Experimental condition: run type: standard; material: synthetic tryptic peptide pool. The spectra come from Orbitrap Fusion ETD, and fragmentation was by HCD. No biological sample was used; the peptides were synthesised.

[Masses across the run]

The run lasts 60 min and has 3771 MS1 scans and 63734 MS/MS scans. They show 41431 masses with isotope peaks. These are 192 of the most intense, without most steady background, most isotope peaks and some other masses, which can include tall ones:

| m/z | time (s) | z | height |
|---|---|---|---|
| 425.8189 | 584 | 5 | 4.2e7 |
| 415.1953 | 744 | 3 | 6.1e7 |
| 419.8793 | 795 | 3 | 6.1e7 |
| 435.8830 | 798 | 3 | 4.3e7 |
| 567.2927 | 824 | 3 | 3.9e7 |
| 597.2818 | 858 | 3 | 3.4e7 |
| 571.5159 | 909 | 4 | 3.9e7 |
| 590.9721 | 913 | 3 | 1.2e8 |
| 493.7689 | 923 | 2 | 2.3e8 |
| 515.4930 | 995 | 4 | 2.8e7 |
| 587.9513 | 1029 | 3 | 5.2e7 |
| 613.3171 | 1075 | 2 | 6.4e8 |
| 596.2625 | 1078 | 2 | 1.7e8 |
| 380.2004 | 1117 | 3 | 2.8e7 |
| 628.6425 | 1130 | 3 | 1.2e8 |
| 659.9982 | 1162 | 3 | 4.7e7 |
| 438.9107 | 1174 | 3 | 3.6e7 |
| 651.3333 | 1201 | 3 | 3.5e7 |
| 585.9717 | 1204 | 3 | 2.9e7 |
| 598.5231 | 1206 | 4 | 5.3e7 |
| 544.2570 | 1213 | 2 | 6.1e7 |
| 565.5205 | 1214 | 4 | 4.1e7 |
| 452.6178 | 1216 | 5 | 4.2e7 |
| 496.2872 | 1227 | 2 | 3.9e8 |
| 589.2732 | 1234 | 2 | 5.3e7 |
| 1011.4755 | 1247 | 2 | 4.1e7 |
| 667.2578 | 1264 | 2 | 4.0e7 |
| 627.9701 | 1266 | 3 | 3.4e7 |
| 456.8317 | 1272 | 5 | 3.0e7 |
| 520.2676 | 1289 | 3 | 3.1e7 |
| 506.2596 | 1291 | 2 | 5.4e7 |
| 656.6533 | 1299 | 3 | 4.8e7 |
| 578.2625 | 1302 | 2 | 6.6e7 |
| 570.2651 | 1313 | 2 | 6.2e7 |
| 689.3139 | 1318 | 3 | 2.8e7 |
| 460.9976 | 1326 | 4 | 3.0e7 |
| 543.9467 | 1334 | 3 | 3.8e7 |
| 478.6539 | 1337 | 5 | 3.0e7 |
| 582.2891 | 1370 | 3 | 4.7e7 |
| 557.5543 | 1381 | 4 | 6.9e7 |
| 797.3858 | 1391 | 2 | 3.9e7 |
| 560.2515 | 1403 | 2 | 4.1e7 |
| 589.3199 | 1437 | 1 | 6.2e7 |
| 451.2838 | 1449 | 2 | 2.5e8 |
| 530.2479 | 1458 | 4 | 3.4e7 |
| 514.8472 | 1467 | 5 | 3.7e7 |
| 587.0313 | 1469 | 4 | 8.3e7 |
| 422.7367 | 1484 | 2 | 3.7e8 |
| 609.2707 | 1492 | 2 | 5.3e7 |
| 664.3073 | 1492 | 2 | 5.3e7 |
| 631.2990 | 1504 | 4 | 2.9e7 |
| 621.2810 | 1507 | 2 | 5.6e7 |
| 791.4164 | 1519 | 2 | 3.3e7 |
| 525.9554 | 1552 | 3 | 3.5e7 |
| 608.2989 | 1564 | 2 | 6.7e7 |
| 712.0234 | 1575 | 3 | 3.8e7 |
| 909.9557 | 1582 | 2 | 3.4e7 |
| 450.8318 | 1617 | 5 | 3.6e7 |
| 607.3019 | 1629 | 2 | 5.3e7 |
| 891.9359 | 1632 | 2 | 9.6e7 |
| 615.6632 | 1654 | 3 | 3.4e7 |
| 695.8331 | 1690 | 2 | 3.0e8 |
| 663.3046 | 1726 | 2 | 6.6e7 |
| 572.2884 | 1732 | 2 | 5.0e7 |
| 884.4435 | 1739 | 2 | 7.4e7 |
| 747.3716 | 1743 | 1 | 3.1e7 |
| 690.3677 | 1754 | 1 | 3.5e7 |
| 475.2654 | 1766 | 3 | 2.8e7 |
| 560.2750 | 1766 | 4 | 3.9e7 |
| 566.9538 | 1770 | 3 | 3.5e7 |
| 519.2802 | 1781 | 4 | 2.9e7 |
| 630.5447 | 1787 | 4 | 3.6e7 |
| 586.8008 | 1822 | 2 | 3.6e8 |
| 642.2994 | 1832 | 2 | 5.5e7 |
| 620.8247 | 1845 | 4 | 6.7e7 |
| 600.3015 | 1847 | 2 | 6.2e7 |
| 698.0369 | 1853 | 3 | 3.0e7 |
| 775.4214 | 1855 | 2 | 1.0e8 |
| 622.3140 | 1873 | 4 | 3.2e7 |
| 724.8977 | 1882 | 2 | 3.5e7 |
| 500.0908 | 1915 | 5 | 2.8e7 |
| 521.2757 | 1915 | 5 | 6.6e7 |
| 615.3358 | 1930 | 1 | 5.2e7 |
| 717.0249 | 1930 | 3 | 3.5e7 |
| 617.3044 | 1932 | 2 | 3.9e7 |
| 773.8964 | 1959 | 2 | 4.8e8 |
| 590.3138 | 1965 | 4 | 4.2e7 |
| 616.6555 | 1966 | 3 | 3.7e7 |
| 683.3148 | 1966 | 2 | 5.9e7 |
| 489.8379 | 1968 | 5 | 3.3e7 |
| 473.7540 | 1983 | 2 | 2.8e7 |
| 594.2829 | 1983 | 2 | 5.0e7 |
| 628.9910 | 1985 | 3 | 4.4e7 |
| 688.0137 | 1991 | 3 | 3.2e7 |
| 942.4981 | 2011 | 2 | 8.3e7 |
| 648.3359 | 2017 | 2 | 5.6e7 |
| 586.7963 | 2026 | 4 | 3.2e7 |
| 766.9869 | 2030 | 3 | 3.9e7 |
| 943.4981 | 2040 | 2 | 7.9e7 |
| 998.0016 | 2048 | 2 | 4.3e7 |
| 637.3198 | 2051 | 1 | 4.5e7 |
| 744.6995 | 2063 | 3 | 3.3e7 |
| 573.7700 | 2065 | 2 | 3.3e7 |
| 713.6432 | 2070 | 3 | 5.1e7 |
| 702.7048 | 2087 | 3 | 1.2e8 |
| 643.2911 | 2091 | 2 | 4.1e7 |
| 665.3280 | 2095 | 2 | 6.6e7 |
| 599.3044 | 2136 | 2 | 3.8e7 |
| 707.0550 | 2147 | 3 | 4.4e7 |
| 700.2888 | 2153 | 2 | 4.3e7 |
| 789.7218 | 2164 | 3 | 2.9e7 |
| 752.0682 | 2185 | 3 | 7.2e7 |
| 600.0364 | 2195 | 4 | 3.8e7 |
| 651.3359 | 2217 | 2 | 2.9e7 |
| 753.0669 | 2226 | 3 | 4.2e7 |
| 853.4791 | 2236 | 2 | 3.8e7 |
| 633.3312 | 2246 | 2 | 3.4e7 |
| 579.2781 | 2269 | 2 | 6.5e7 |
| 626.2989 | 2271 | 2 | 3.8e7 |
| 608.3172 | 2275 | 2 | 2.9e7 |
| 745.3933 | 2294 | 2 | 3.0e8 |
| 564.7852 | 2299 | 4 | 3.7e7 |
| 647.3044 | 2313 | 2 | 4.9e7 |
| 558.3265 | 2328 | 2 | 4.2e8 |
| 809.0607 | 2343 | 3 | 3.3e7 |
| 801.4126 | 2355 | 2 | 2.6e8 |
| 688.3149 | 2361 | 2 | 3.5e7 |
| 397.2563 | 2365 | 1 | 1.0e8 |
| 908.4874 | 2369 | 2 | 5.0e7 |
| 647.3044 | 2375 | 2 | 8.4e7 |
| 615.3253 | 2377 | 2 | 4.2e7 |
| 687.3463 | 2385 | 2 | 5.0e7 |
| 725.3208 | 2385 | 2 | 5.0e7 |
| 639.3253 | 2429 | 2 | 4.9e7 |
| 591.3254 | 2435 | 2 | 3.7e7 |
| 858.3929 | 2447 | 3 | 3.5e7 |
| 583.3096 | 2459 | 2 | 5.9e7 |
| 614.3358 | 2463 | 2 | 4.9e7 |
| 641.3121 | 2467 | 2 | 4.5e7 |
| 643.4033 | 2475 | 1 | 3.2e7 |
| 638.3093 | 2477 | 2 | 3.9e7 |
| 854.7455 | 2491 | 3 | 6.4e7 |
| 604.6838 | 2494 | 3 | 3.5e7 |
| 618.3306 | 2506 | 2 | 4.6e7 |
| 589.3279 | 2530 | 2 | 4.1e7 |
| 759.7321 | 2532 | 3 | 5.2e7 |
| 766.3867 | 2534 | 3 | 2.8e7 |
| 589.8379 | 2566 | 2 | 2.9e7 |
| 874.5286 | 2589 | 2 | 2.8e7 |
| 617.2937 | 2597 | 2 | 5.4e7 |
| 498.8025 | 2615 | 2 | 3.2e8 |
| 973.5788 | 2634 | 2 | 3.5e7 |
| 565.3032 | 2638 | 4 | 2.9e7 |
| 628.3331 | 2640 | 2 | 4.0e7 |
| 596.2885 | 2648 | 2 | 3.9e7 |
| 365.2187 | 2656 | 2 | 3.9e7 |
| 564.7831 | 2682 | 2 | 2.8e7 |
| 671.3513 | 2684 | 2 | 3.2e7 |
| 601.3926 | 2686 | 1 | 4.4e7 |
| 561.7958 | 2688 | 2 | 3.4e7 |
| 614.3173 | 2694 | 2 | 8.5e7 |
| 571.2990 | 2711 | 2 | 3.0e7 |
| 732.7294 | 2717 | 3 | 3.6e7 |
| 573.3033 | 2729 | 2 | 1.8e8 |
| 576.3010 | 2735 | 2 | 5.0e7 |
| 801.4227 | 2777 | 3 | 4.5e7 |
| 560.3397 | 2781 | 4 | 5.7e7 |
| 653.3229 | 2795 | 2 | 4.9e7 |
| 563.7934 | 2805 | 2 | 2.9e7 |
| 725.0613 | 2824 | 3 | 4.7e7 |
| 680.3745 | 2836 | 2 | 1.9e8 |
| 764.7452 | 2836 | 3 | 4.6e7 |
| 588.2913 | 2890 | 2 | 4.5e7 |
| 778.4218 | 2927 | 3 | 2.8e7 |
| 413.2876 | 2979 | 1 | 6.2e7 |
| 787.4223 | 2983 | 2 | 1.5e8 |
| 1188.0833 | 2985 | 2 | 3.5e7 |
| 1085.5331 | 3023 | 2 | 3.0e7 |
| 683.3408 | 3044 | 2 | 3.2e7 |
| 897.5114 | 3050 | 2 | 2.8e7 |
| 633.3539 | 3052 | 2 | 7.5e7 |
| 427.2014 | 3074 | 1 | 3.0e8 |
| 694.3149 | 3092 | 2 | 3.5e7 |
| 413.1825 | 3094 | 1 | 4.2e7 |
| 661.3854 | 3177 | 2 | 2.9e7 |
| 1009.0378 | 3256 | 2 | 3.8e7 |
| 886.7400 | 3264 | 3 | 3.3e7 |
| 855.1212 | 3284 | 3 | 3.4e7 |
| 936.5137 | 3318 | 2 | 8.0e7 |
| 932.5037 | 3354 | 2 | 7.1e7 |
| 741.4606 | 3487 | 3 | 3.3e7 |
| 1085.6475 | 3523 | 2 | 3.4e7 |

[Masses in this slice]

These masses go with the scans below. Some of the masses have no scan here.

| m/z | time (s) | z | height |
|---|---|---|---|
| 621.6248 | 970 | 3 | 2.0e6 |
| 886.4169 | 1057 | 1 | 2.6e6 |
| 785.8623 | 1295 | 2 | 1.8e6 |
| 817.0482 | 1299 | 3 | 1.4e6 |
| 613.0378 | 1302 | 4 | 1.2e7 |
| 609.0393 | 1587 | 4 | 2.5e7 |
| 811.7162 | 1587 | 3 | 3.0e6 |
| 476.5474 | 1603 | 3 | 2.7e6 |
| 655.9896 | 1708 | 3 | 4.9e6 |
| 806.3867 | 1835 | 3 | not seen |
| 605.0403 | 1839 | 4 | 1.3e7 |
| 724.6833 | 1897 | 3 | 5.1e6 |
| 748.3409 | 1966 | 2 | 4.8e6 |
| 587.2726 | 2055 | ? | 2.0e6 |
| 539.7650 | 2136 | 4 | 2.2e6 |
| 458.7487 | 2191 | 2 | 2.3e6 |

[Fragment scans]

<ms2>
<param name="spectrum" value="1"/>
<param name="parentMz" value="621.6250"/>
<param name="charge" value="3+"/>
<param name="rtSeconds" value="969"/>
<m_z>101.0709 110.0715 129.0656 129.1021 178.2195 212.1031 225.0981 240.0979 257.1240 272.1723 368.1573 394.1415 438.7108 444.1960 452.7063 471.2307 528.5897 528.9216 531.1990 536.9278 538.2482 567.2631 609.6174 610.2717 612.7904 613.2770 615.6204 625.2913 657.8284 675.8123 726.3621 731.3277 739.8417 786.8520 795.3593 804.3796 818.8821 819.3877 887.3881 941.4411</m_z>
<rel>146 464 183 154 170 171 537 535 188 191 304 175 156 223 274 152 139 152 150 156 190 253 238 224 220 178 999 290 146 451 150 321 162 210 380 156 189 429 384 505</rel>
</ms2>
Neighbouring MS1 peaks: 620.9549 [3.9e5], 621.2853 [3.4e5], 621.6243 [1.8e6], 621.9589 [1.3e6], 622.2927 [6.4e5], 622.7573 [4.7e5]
Peptide: QQQQTGNHPITVHC(cam)SAG
Estimated confidence: 0.99
Labelled peaks: a1 101.0709, imm H 110.0715, y2-H2O 129.0656, b2-NH3 240.0979, b2 257.1240, b3-NH3 368.1573, y4 394.1415, b8-H2O++ 452.7063, y9++ 471.2307, y5 531.1990, parent-H2O+++ 615.6204, y12++ 625.2913, b12-H2O++ 657.8284, y13++ 675.8123, b13-H2O++ 726.3621, y7 731.3277, y14++ 739.8417, y15-NH3++ 795.3593, y9 941.4411

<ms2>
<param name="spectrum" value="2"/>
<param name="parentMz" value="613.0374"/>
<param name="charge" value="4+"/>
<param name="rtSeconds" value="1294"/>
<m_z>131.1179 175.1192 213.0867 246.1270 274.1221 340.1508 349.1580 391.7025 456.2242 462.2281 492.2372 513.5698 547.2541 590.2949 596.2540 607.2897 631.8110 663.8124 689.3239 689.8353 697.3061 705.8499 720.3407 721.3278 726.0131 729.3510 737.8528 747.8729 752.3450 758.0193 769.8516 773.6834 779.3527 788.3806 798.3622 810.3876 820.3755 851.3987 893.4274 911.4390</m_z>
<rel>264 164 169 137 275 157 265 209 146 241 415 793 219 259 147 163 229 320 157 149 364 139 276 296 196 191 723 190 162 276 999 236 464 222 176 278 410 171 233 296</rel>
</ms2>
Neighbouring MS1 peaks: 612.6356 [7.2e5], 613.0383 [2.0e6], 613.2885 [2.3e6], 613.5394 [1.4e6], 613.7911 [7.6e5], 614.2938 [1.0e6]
Peptide: LC(cam)ANHTITPDM(ox)SLQNM(ox)KGTER
Estimated confidence: 0.99
Labelled peaks: y1 175.1192, int(PD) 213.0867, a2 246.1270, b2 274.1221, b6-H2O++ 340.1508, b6++ 349.1580, b8++ 456.2242, y4 462.2281, y13+++ 513.5698, y14+++ 547.2541, y10++ 590.2949, b5 596.2540, y11-CH4SO++ 631.8110, y11++ 663.8124, y12-CH4SO++ 689.3239, y12-CH4SO++ iso1 689.8353, b6 697.3061, y6-NH3 720.3407, y12++ 721.3278, y19+++ 726.0131, y13-CH4SO++ 737.8528, y13++ 769.8516, y20+++ 779.3527, y14-CH4SO++ 788.3806, b7 810.3876, y14++ 820.3755, y7 851.3987, b8-H2O 893.4274, b8 911.4390

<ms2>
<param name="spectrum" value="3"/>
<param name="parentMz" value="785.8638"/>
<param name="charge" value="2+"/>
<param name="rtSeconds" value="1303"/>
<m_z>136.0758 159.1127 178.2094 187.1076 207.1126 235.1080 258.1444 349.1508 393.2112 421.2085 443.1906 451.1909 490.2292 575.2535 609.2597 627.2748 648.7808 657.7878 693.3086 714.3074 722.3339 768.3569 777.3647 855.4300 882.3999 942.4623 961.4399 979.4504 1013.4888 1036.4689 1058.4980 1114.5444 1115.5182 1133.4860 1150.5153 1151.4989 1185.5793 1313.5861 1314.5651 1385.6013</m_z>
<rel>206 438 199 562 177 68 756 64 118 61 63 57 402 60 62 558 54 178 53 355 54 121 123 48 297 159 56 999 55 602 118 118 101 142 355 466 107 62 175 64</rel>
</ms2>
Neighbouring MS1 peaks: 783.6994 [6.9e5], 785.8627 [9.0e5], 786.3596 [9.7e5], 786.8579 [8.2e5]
Peptide: SVAYNGPPASPSHETG
Estimated confidence: 0.99
Labelled peaks: imm Y 136.0758, a2 159.1127, b2 187.1076, int(AY-CO) 207.1126, int(AY) 235.1080, b3 258.1444, int(AYN) 349.1508, a4 393.2112, b4 421.2085, y4 443.1906, int(PSHE) 451.1909, y10++ 490.2292, b6-NH3 575.2535, y6-H2O 609.2597, y6 627.2748, y13-NH3++ 648.7808, y7 714.3074, y9 882.3999, y10-H2O 961.4399, y10 979.4504, y11 1036.4689, y12-NH3 1133.4860, y12 1150.5153, y13 1313.5861

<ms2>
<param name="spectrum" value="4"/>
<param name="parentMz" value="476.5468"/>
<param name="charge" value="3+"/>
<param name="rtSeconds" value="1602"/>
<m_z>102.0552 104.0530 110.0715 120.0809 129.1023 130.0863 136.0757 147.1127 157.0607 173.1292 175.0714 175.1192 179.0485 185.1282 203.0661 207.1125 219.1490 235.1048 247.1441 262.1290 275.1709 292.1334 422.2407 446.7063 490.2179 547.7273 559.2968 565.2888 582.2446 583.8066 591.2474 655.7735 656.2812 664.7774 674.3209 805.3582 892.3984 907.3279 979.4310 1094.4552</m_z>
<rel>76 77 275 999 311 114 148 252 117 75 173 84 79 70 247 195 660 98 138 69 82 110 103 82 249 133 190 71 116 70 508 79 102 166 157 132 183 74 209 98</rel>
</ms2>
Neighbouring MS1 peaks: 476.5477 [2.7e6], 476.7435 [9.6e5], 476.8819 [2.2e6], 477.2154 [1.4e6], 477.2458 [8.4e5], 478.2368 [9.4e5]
Peptide: VFSDSSMDHFQK
Estimated confidence: 0.99
Labelled peaks: imm M 104.0530, imm H 110.0715, imm F 120.0809, y1-H2O 129.1023, y1-NH3 130.0863, y1 147.1127, int(SS-H2O) 157.0607, int(SS) 175.0714, int(SD) 203.0661, int(FS-CO) 207.1125, a2 219.1490, int(FS) 235.1048, b2 247.1441, y2 275.1709, y3 422.2407, y7++ 446.7063, y8++ 490.2179, y9++ 547.7273, y4 559.2968, y10-H2O++ 582.2446, y10++ 591.2474, y11-H2O++ 655.7735, y11-H2O++ iso1 656.2812, y11++ 664.7774, y5 674.3209, y6 805.3582, y7 892.3984, y8 979.4310, y9 1094.4552

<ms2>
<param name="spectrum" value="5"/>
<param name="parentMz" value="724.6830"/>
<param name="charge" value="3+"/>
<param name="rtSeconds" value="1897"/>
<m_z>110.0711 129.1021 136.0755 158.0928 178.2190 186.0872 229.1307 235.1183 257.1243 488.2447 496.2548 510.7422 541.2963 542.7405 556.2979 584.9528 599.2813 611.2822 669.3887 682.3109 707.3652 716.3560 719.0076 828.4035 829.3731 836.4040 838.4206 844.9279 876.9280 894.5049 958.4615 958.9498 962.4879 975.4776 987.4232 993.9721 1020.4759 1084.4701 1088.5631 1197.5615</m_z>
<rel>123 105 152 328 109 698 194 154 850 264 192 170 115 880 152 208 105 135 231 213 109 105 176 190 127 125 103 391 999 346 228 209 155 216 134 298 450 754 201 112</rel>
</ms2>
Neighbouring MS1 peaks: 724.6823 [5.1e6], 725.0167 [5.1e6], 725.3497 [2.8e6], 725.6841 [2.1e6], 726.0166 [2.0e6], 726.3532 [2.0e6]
Peptide: NAAYPHLAHLPSAM(ox)ADSSFR
Estimated confidence: 0.99
Labelled peaks: imm H 110.0711, imm Y 136.0755, a2 158.0928, b2 186.0872, a3 229.1307, int(PH) 235.1183, b3 257.1243, b9++ 488.2447, y4 496.2548, y10-CH4SO++ 510.7422, y10++ 542.7405, int(PHLAH) 556.2979, y11++ 599.2813, y5 611.2822, int(PHLAHL) 669.3887, y6 682.3109, parent-NH3+++ 719.0076, y15++ 828.4035, b8 838.4206, y16-CH4SO++ 844.9279, y16++ 876.9280, y17++ 958.4615, y17++ iso1 958.9498, b9 975.4776, y9 987.4232, y18++ 993.9721, y10-CH4SO 1020.4759, y10 1084.4701, b10 1088.5631, y11 1197.5615

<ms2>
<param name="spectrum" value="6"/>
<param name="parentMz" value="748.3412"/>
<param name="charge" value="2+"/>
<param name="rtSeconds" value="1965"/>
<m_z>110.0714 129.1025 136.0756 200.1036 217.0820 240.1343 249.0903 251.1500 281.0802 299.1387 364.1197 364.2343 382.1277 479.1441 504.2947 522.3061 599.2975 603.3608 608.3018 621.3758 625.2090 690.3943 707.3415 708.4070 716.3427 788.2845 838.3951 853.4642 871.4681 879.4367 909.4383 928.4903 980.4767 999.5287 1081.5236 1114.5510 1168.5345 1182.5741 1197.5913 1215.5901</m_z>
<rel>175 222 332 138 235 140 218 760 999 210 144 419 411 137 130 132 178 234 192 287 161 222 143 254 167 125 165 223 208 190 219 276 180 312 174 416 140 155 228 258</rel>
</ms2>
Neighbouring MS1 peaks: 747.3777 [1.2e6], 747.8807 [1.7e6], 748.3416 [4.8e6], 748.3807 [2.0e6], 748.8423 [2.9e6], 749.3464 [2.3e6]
Peptide: LHLGTVSYGADTM(ox)D
Estimated confidence: 0.99
Labelled peaks: imm H 110.0714, imm Y 136.0756, y2-CH4SO 217.0820, int(TM(ox)) 249.0903, b2 251.1500, y2 281.0802, y3-H2O 364.1197, b3 364.2343, y3 382.1277, y4-H2O 479.1441, b5-H2O 504.2947, b5 522.3061, b12-H2O++ 599.2975, b6-H2O 603.3608, b12++ 608.3018, b6 621.3758, y6 625.2090, b7-H2O 690.3943, b7 708.4070, parent-CH4SO++ 716.3427, y7 788.2845, b8-H2O 853.4642, b8 871.4681, b9 928.4903, b10 999.5287, b11 1114.5510, b12-H2O 1197.5913, b12 1215.5901

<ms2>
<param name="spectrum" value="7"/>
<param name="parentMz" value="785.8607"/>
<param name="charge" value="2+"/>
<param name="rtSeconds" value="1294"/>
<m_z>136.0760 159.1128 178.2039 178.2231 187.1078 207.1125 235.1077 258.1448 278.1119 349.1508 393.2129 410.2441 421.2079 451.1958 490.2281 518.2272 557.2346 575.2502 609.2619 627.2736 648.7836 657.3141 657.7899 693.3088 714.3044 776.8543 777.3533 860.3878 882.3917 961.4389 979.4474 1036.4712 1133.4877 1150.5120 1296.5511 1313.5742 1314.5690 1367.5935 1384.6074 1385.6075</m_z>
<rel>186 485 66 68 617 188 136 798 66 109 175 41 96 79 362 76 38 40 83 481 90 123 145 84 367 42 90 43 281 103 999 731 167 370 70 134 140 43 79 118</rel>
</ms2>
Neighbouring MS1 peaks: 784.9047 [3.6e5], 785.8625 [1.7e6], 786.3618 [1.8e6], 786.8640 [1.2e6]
The same precursor as scan 3 and at about the same time. Shared peaks include that scan's y6, y7, y9, y10, y10++, y11, y12 and y13.
Peptide: SVAYNGPPASPSHETG
Estimated confidence: 0.99
Labelled peaks: imm Y 136.0760, a2 159.1128, b2 187.1078, int(AY-CO) 207.1125, int(AY) 235.1077, b3 258.1448, int(YN) 278.1119, int(AYN) 349.1508, a4 393.2129, b4 421.2079, int(PSHE) 451.1958, y10++ 490.2281, b5-NH3 518.2272, b6-NH3 575.2502, y6-H2O 609.2619, y6 627.2736, y13-NH3++ 648.7836, y7 714.3044, parent-H2O++ 776.8543, parent-NH3++ 777.3533, y9 882.3917, y10-H2O 961.4389, y10 979.4474, y11 1036.4712, y12-NH3 1133.4877, y12 1150.5120, y13-NH3 1296.5511, y13 1313.5742, y13 iso1 1314.5690, y14-NH3 1367.5935, y14 1384.6074, y14 iso1 1385.6075

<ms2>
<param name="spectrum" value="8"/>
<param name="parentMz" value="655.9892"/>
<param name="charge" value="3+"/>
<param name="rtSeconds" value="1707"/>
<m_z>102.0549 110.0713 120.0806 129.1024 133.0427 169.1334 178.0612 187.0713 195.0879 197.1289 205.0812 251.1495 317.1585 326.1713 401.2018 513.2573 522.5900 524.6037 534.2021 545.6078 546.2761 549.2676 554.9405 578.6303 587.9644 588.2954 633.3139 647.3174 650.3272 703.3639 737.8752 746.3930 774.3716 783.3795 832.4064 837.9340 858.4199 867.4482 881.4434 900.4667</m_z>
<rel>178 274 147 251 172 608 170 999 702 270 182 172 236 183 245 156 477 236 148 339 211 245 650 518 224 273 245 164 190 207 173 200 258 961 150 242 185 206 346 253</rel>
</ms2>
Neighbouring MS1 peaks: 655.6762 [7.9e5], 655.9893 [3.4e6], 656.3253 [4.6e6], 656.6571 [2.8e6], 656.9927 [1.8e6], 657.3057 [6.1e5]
Peptide: GHSITHLGTKPFEC(cam)PVEG
Estimated confidence: 0.90
Labelled peaks: imm E 102.0549, imm H 110.0713, imm F 120.0806, imm C(cam) 133.0427, int(PV-CO) 169.1334, y2-H2O 187.0713, b2 195.0879, int(PV) 197.1289, y2 205.0812, int(HL) 251.1495, b6++ 317.1585, int(PVE) 326.1713, y4 401.2018, int(PFEC(cam)) 534.2021, b6 633.3139, b13++ 703.3639, b7 746.3930, b14-H2O++ 774.3716, b14++ 783.3795, b16++ 881.4434

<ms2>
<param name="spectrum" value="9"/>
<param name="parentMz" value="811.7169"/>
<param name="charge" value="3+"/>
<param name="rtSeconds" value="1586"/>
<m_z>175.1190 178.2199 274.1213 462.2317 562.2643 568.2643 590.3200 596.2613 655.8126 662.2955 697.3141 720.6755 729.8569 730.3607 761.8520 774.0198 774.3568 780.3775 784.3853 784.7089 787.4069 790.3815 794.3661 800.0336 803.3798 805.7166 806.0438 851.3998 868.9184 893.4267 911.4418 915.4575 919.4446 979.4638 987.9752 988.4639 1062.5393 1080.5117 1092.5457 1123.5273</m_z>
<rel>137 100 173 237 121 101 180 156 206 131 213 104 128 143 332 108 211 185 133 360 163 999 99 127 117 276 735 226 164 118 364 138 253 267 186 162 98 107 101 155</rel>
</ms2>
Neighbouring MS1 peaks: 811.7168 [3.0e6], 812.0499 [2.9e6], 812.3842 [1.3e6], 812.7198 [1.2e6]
Compared with scan 2, the neutral mass is about 15.99 Da lighter. The peaks in common include that scan's b2, b5, b6, b8, y1, y4 and y7. Shifted by that mass, divided by the ion's charge: scan 2's y11++ to 655.8126, y13++ to 761.8520, y19+++ to 720.6755, y20+++ to 774.0198.
Peptide: LC(cam)ANHTITPDMSLQNM(ox)KGTER
Estimated confidence: 0.99
Labelled peaks: y1 175.1190, b2 274.1213, y4 462.2317, b10++ 562.2643, a5 568.2643, y5 590.3200, b5 596.2613, y11++ 655.8126, b12-H2O++ 662.2955, b6 697.3141, y19+++ 720.6755, y13-CH4SO++ 729.8569, y13-CH4SO++ iso1 730.3607, y13++ 761.8520, y20+++ 774.0198, y20+++ iso1 774.3568, y7-CH4SO 787.4069, parent-CH4SO+++ 790.3815, y14-H2O++ 803.3798, parent-H2O+++ 805.7166, parent-NH3+++ 806.0438, y7 851.3998, y15++ 868.9184, b8-H2O 893.4267, b8 911.4418, y8-CH4SO 915.4575, y16++ 919.4446, y8 979.4638, y17++ 987.9752, y17++ iso1 988.4639, y19++ 1080.5117, y9 1092.5457, b10 1123.5273

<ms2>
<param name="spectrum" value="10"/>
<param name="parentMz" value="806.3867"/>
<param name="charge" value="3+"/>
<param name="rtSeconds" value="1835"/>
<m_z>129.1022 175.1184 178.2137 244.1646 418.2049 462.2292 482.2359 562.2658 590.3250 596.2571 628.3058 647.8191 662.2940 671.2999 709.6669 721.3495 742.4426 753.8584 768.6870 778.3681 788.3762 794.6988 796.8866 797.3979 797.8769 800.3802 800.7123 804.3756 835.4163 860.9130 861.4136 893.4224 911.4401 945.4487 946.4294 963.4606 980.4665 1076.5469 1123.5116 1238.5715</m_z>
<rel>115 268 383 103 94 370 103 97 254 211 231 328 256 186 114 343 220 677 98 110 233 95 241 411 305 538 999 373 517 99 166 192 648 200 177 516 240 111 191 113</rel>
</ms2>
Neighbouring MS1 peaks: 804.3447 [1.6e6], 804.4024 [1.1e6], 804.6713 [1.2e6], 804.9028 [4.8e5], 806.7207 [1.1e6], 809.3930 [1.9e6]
Against scan 9, the neutral mass is about 15.99 Da lighter. Shared peaks include scan 9's b5, b8, b10, b10++, y1, y4 and y5. Shifted by that mass, divided by the ion's charge: that scan's y7 to 835.4163, y8 to 963.4606, y9 to 1076.5469, y11++ to 647.8191, y13++ to 753.8584.
Peptide: LC(cam)ANHTITPDMSLQNMKGTER
Estimated confidence: 0.99
Labelled peaks: y1 175.1184, y7++ 418.2049, y4 462.2292, y8++ 482.2359, b10++ 562.2658, y5 590.3250, b5 596.2571, y11++ 647.8191, b12-H2O++ 662.2940, b12++ 671.2999, y6 721.3495, y13++ 753.8584, y20+++ 768.6870, parent-H2O+++ 800.3802, parent-NH3+++ 800.7123, y14++ 804.3756, y7 835.4163, y15++ 860.9130, y15++ iso1 861.4136, b8-H2O 893.4224, b8 911.4401, y8-H2O 945.4487, y8-NH3 946.4294, y8 963.4606, y9 1076.5469, b10 1123.5116

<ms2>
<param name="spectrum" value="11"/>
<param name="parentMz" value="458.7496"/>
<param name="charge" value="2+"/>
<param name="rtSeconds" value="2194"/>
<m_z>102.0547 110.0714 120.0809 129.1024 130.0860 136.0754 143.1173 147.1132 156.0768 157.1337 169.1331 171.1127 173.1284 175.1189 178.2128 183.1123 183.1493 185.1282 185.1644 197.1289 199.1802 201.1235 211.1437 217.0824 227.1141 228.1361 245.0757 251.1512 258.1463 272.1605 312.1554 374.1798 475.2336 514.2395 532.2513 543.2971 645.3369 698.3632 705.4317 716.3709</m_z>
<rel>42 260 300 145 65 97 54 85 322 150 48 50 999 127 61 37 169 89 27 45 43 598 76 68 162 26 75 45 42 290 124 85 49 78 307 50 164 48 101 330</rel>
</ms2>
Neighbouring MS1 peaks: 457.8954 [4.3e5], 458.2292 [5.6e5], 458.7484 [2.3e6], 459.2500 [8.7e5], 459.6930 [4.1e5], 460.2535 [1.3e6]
Peptide: SLALGTFAH
Estimated confidence: 0.99
Labelled peaks: imm H 110.0714, imm F 120.0809, int(LG-CO) 143.1173, y1 156.0768, int(LA-CO) 157.1337, int(LG) 171.1127, a2 173.1284, b2-H2O 183.1123, int(LA) 185.1282, b2 201.1235, y2 227.1141, b3 272.1605, y3 374.1798, y4 475.2336, y5-H2O 514.2395, y5 532.2513, y6 645.3369, y7-H2O 698.3632, y7 716.3709

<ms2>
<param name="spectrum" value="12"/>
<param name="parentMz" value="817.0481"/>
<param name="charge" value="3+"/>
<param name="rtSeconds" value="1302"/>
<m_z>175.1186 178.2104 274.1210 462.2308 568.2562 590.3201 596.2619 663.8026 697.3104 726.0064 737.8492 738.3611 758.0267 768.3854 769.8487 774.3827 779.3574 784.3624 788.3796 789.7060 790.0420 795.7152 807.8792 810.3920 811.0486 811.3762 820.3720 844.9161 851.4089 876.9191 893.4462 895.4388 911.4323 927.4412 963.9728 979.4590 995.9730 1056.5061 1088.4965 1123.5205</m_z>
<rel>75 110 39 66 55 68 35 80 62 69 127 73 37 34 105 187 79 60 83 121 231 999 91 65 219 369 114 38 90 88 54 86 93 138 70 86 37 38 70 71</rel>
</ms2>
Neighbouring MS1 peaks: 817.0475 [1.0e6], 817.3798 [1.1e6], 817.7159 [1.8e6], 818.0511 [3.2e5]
The same neutral mass as scan 2, in a different charge state and at about the same time. Recurring here: that scan's y1, y4, y7, y11++, y13++, y14++, y19+++ and y20+++.
Peptide: LC(cam)ANHTITPDM(ox)SLQNM(ox)KGTER
Estimated confidence: 0.99
Labelled peaks: y1 175.1186, b2 274.1210, y4 462.2308, y5 590.3201, b5 596.2619, y11++ 663.8026, b6 697.3104, y19+++ 726.0064, y13-CH4SO++ 737.8492, y13-CH4SO++ iso1 738.3611, y13++ 769.8487, y20+++ 779.3574, y14-CH4SO++ 788.3796, parent-CH4SO+++ 795.7152, b7 810.3920, parent-H2O+++ 811.0486, parent-NH3+++ 811.3762, y14++ 820.3720, y15-CH4SO++ 844.9161, y7 851.4089, y15++ 876.9191, y16-CH4SO++ 895.4388, b8 911.4323, y16++ 927.4412, y17-CH4SO++ 963.9728, y8 979.4590, y17++ 995.9730, y19-CH4SO++ 1056.5061, y19++ 1088.4965, b10 1123.5205

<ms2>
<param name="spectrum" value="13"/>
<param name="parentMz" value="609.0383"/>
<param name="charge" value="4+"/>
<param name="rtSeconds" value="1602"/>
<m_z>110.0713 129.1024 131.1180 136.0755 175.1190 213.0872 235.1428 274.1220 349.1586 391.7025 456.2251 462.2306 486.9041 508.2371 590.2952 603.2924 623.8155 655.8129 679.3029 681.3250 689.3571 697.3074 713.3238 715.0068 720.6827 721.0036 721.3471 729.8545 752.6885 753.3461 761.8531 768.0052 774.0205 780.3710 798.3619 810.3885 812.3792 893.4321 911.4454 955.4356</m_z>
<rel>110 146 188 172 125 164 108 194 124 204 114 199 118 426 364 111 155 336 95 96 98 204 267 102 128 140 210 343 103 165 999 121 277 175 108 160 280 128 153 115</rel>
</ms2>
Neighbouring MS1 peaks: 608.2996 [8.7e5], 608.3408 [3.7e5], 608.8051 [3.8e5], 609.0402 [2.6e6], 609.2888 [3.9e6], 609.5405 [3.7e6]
The same neutral mass as scan 9, at another charge and at about the same time. Recurring here: that scan's b6, b8, y1, y4, y11++, y13++, y19+++ and y20+++.
Peptide: LC(cam)ANHTITPDMSLQNM(ox)KGTER
Estimated confidence: 0.85
Next best: LC(cam)ANHTITPDM(ox)SLQNMKGTER, 0.10
Labelled peaks (first sequence): imm H 110.0713, y1 175.1190, int(PD) 213.0872, b2 274.1220, b6++ 349.1586, b8++ 456.2251, y4 462.2306, y13+++ 508.2371, y10++ 590.2952, y11-CH4SO++ 623.8155, y11++ 655.8129, b6-H2O 679.3029, y12-CH4SO++ 681.3250, b6 697.3074, y12++ 713.3238, y19+++ 720.6827, y13-CH4SO++ 729.8545, y13-NH3++ 753.3461, y13++ 761.8531, y20+++ 774.0205, y14-CH4SO++ 780.3710, b7 810.3885, y14++ 812.3792, b8-H2O 893.4321, b8 911.4454

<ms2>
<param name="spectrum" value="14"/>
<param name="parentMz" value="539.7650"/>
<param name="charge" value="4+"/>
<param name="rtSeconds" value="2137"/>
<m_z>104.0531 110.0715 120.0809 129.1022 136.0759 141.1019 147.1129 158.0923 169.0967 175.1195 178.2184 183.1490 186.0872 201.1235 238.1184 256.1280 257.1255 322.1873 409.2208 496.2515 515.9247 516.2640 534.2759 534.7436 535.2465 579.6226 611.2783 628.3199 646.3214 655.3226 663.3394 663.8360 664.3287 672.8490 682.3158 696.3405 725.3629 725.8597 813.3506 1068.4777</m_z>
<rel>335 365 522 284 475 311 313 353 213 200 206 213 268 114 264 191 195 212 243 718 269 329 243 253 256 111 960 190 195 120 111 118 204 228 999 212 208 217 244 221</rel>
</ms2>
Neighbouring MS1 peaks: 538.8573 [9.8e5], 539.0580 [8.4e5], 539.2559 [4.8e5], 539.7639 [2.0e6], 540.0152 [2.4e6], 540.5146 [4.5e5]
Against scan 5, this peptide measures about 16.00 Da lighter. Recurring here: scan 5's b2, b3, y4, y5 and y6. Moved by the same mass, divided by the ion's charge: that scan's y10 to 1068.4777, y10++ to 534.7436.
Peptide: NAAYPHLAHLPSAMADSSFR
Estimated confidence: 0.99
Labelled peaks: imm M 104.0531, imm H 110.0715, imm F 120.0809, imm Y 136.0759, a2 158.0923, y1 175.1195, b2 186.0872, int(PSA-H2O) 238.1184, int(PSA) 256.1280, b3 257.1255, y2 322.1873, y3 409.2208, y4 496.2515, b15+++ 515.9247, b15+++ iso1 516.2640, y10++ 534.7436, y10++ iso1 535.2465, y16+++ 579.6226, y5 611.2783, b12-NH3++ 628.3199, b13-H2O++ 663.3394, b13-NH3++ 663.8360, y6 682.3158, y7 813.3506, y10 1068.4777

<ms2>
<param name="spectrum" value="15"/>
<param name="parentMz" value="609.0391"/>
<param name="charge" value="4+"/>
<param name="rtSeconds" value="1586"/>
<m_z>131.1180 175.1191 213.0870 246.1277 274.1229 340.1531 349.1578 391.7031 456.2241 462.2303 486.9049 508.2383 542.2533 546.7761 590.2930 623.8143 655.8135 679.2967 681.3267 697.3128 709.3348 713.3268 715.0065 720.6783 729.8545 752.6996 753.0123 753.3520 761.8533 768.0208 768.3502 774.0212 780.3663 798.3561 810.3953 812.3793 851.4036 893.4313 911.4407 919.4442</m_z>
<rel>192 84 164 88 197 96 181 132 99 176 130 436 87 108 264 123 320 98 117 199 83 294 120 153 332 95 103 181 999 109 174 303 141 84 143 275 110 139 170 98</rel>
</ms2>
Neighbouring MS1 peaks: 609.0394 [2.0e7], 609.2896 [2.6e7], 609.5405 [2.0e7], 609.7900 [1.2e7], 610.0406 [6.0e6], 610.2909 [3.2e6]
The same neutral mass as scan 9, in a different charge state and at about the same time. Shared peaks include that scan's y1, y4, y7, y11++, y13++, y16++, y19+++ and y20+++.
Peptide: LC(cam)ANHTITPDMSLQNM(ox)KGTER
Estimated confidence: 0.99
Labelled peaks: y1 175.1191, int(PD) 213.0870, a2 246.1277, b2 274.1229, b6-H2O++ 340.1531, b6++ 349.1578, b8++ 456.2241, y4 462.2303, y13+++ 508.2383, y9++ 546.7761, y10++ 590.2930, y11-CH4SO++ 623.8143, y11++ 655.8135, b6-H2O 679.2967, y12-CH4SO++ 681.3267, b6 697.3128, y12++ 713.3268, y19+++ 720.6783, y13-CH4SO++ 729.8545, y13++ 761.8533, y20+++ 774.0212, b7 810.3953, y14++ 812.3793, y7 851.4036, b8-H2O 893.4313, b8 911.4407, y16++ 919.4442

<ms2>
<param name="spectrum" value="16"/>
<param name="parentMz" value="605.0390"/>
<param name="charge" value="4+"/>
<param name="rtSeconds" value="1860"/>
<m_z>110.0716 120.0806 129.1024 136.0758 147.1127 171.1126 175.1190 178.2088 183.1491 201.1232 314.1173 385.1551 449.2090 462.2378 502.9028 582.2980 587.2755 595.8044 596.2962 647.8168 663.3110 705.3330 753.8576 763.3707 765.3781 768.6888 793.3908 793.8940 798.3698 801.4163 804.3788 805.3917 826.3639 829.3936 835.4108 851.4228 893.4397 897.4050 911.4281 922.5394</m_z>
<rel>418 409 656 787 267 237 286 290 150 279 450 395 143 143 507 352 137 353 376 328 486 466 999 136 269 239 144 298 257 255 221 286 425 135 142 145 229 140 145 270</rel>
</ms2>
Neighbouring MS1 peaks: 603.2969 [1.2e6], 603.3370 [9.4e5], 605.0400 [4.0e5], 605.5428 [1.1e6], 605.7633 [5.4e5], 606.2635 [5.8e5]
Same neutral mass as scan 10, at another charge and at about the same time. Shared peaks include scan 10's b8, y1, y4, y7, y11++, y13++, y14++ and y20+++.
Peptide: LC(cam)ANHTITPDMSLQNMKGTER
Estimated confidence: 0.90
Labelled peaks: imm H 110.0716, y1 175.1190, y4 462.2378, y13+++ 502.9028, y10++ 582.2980, y11++ 647.8168, y12++ 705.3330, y13++ 753.8576, y20+++ 768.6888, y14++ 804.3788, y7 835.4108, b8-H2O 893.4397, b8 911.4281

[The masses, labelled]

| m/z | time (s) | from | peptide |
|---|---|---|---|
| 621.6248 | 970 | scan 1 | QQQQTGNHPITVHC(cam)SAG |
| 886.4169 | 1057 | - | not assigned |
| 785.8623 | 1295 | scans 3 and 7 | SVAYNGPPASPSHETG |
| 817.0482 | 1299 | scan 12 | LC(cam)ANHTITPDM(ox)SLQNM(ox)KGTER |
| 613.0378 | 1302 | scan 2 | LC(cam)ANHTITPDM(ox)SLQNM(ox)KGTER |
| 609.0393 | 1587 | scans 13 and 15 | LC(cam)ANHTITPDMSLQNM(ox)KGTER |
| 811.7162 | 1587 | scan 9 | LC(cam)ANHTITPDMSLQNM(ox)KGTER |
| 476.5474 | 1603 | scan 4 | VFSDSSMDHFQK |
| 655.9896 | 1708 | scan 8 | GHSITHLGTKPFEC(cam)PVEG |
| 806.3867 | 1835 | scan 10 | LC(cam)ANHTITPDMSLQNMKGTER |
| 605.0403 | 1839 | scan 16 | LC(cam)ANHTITPDMSLQNMKGTER |
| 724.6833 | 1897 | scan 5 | NAAYPHLAHLPSAM(ox)ADSSFR |
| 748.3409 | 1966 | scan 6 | LHLGTVSYGADTM(ox)D |
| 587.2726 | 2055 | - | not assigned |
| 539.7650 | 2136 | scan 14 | NAAYPHLAHLPSAMADSSFR |
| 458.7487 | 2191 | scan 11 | SLALGTFAH |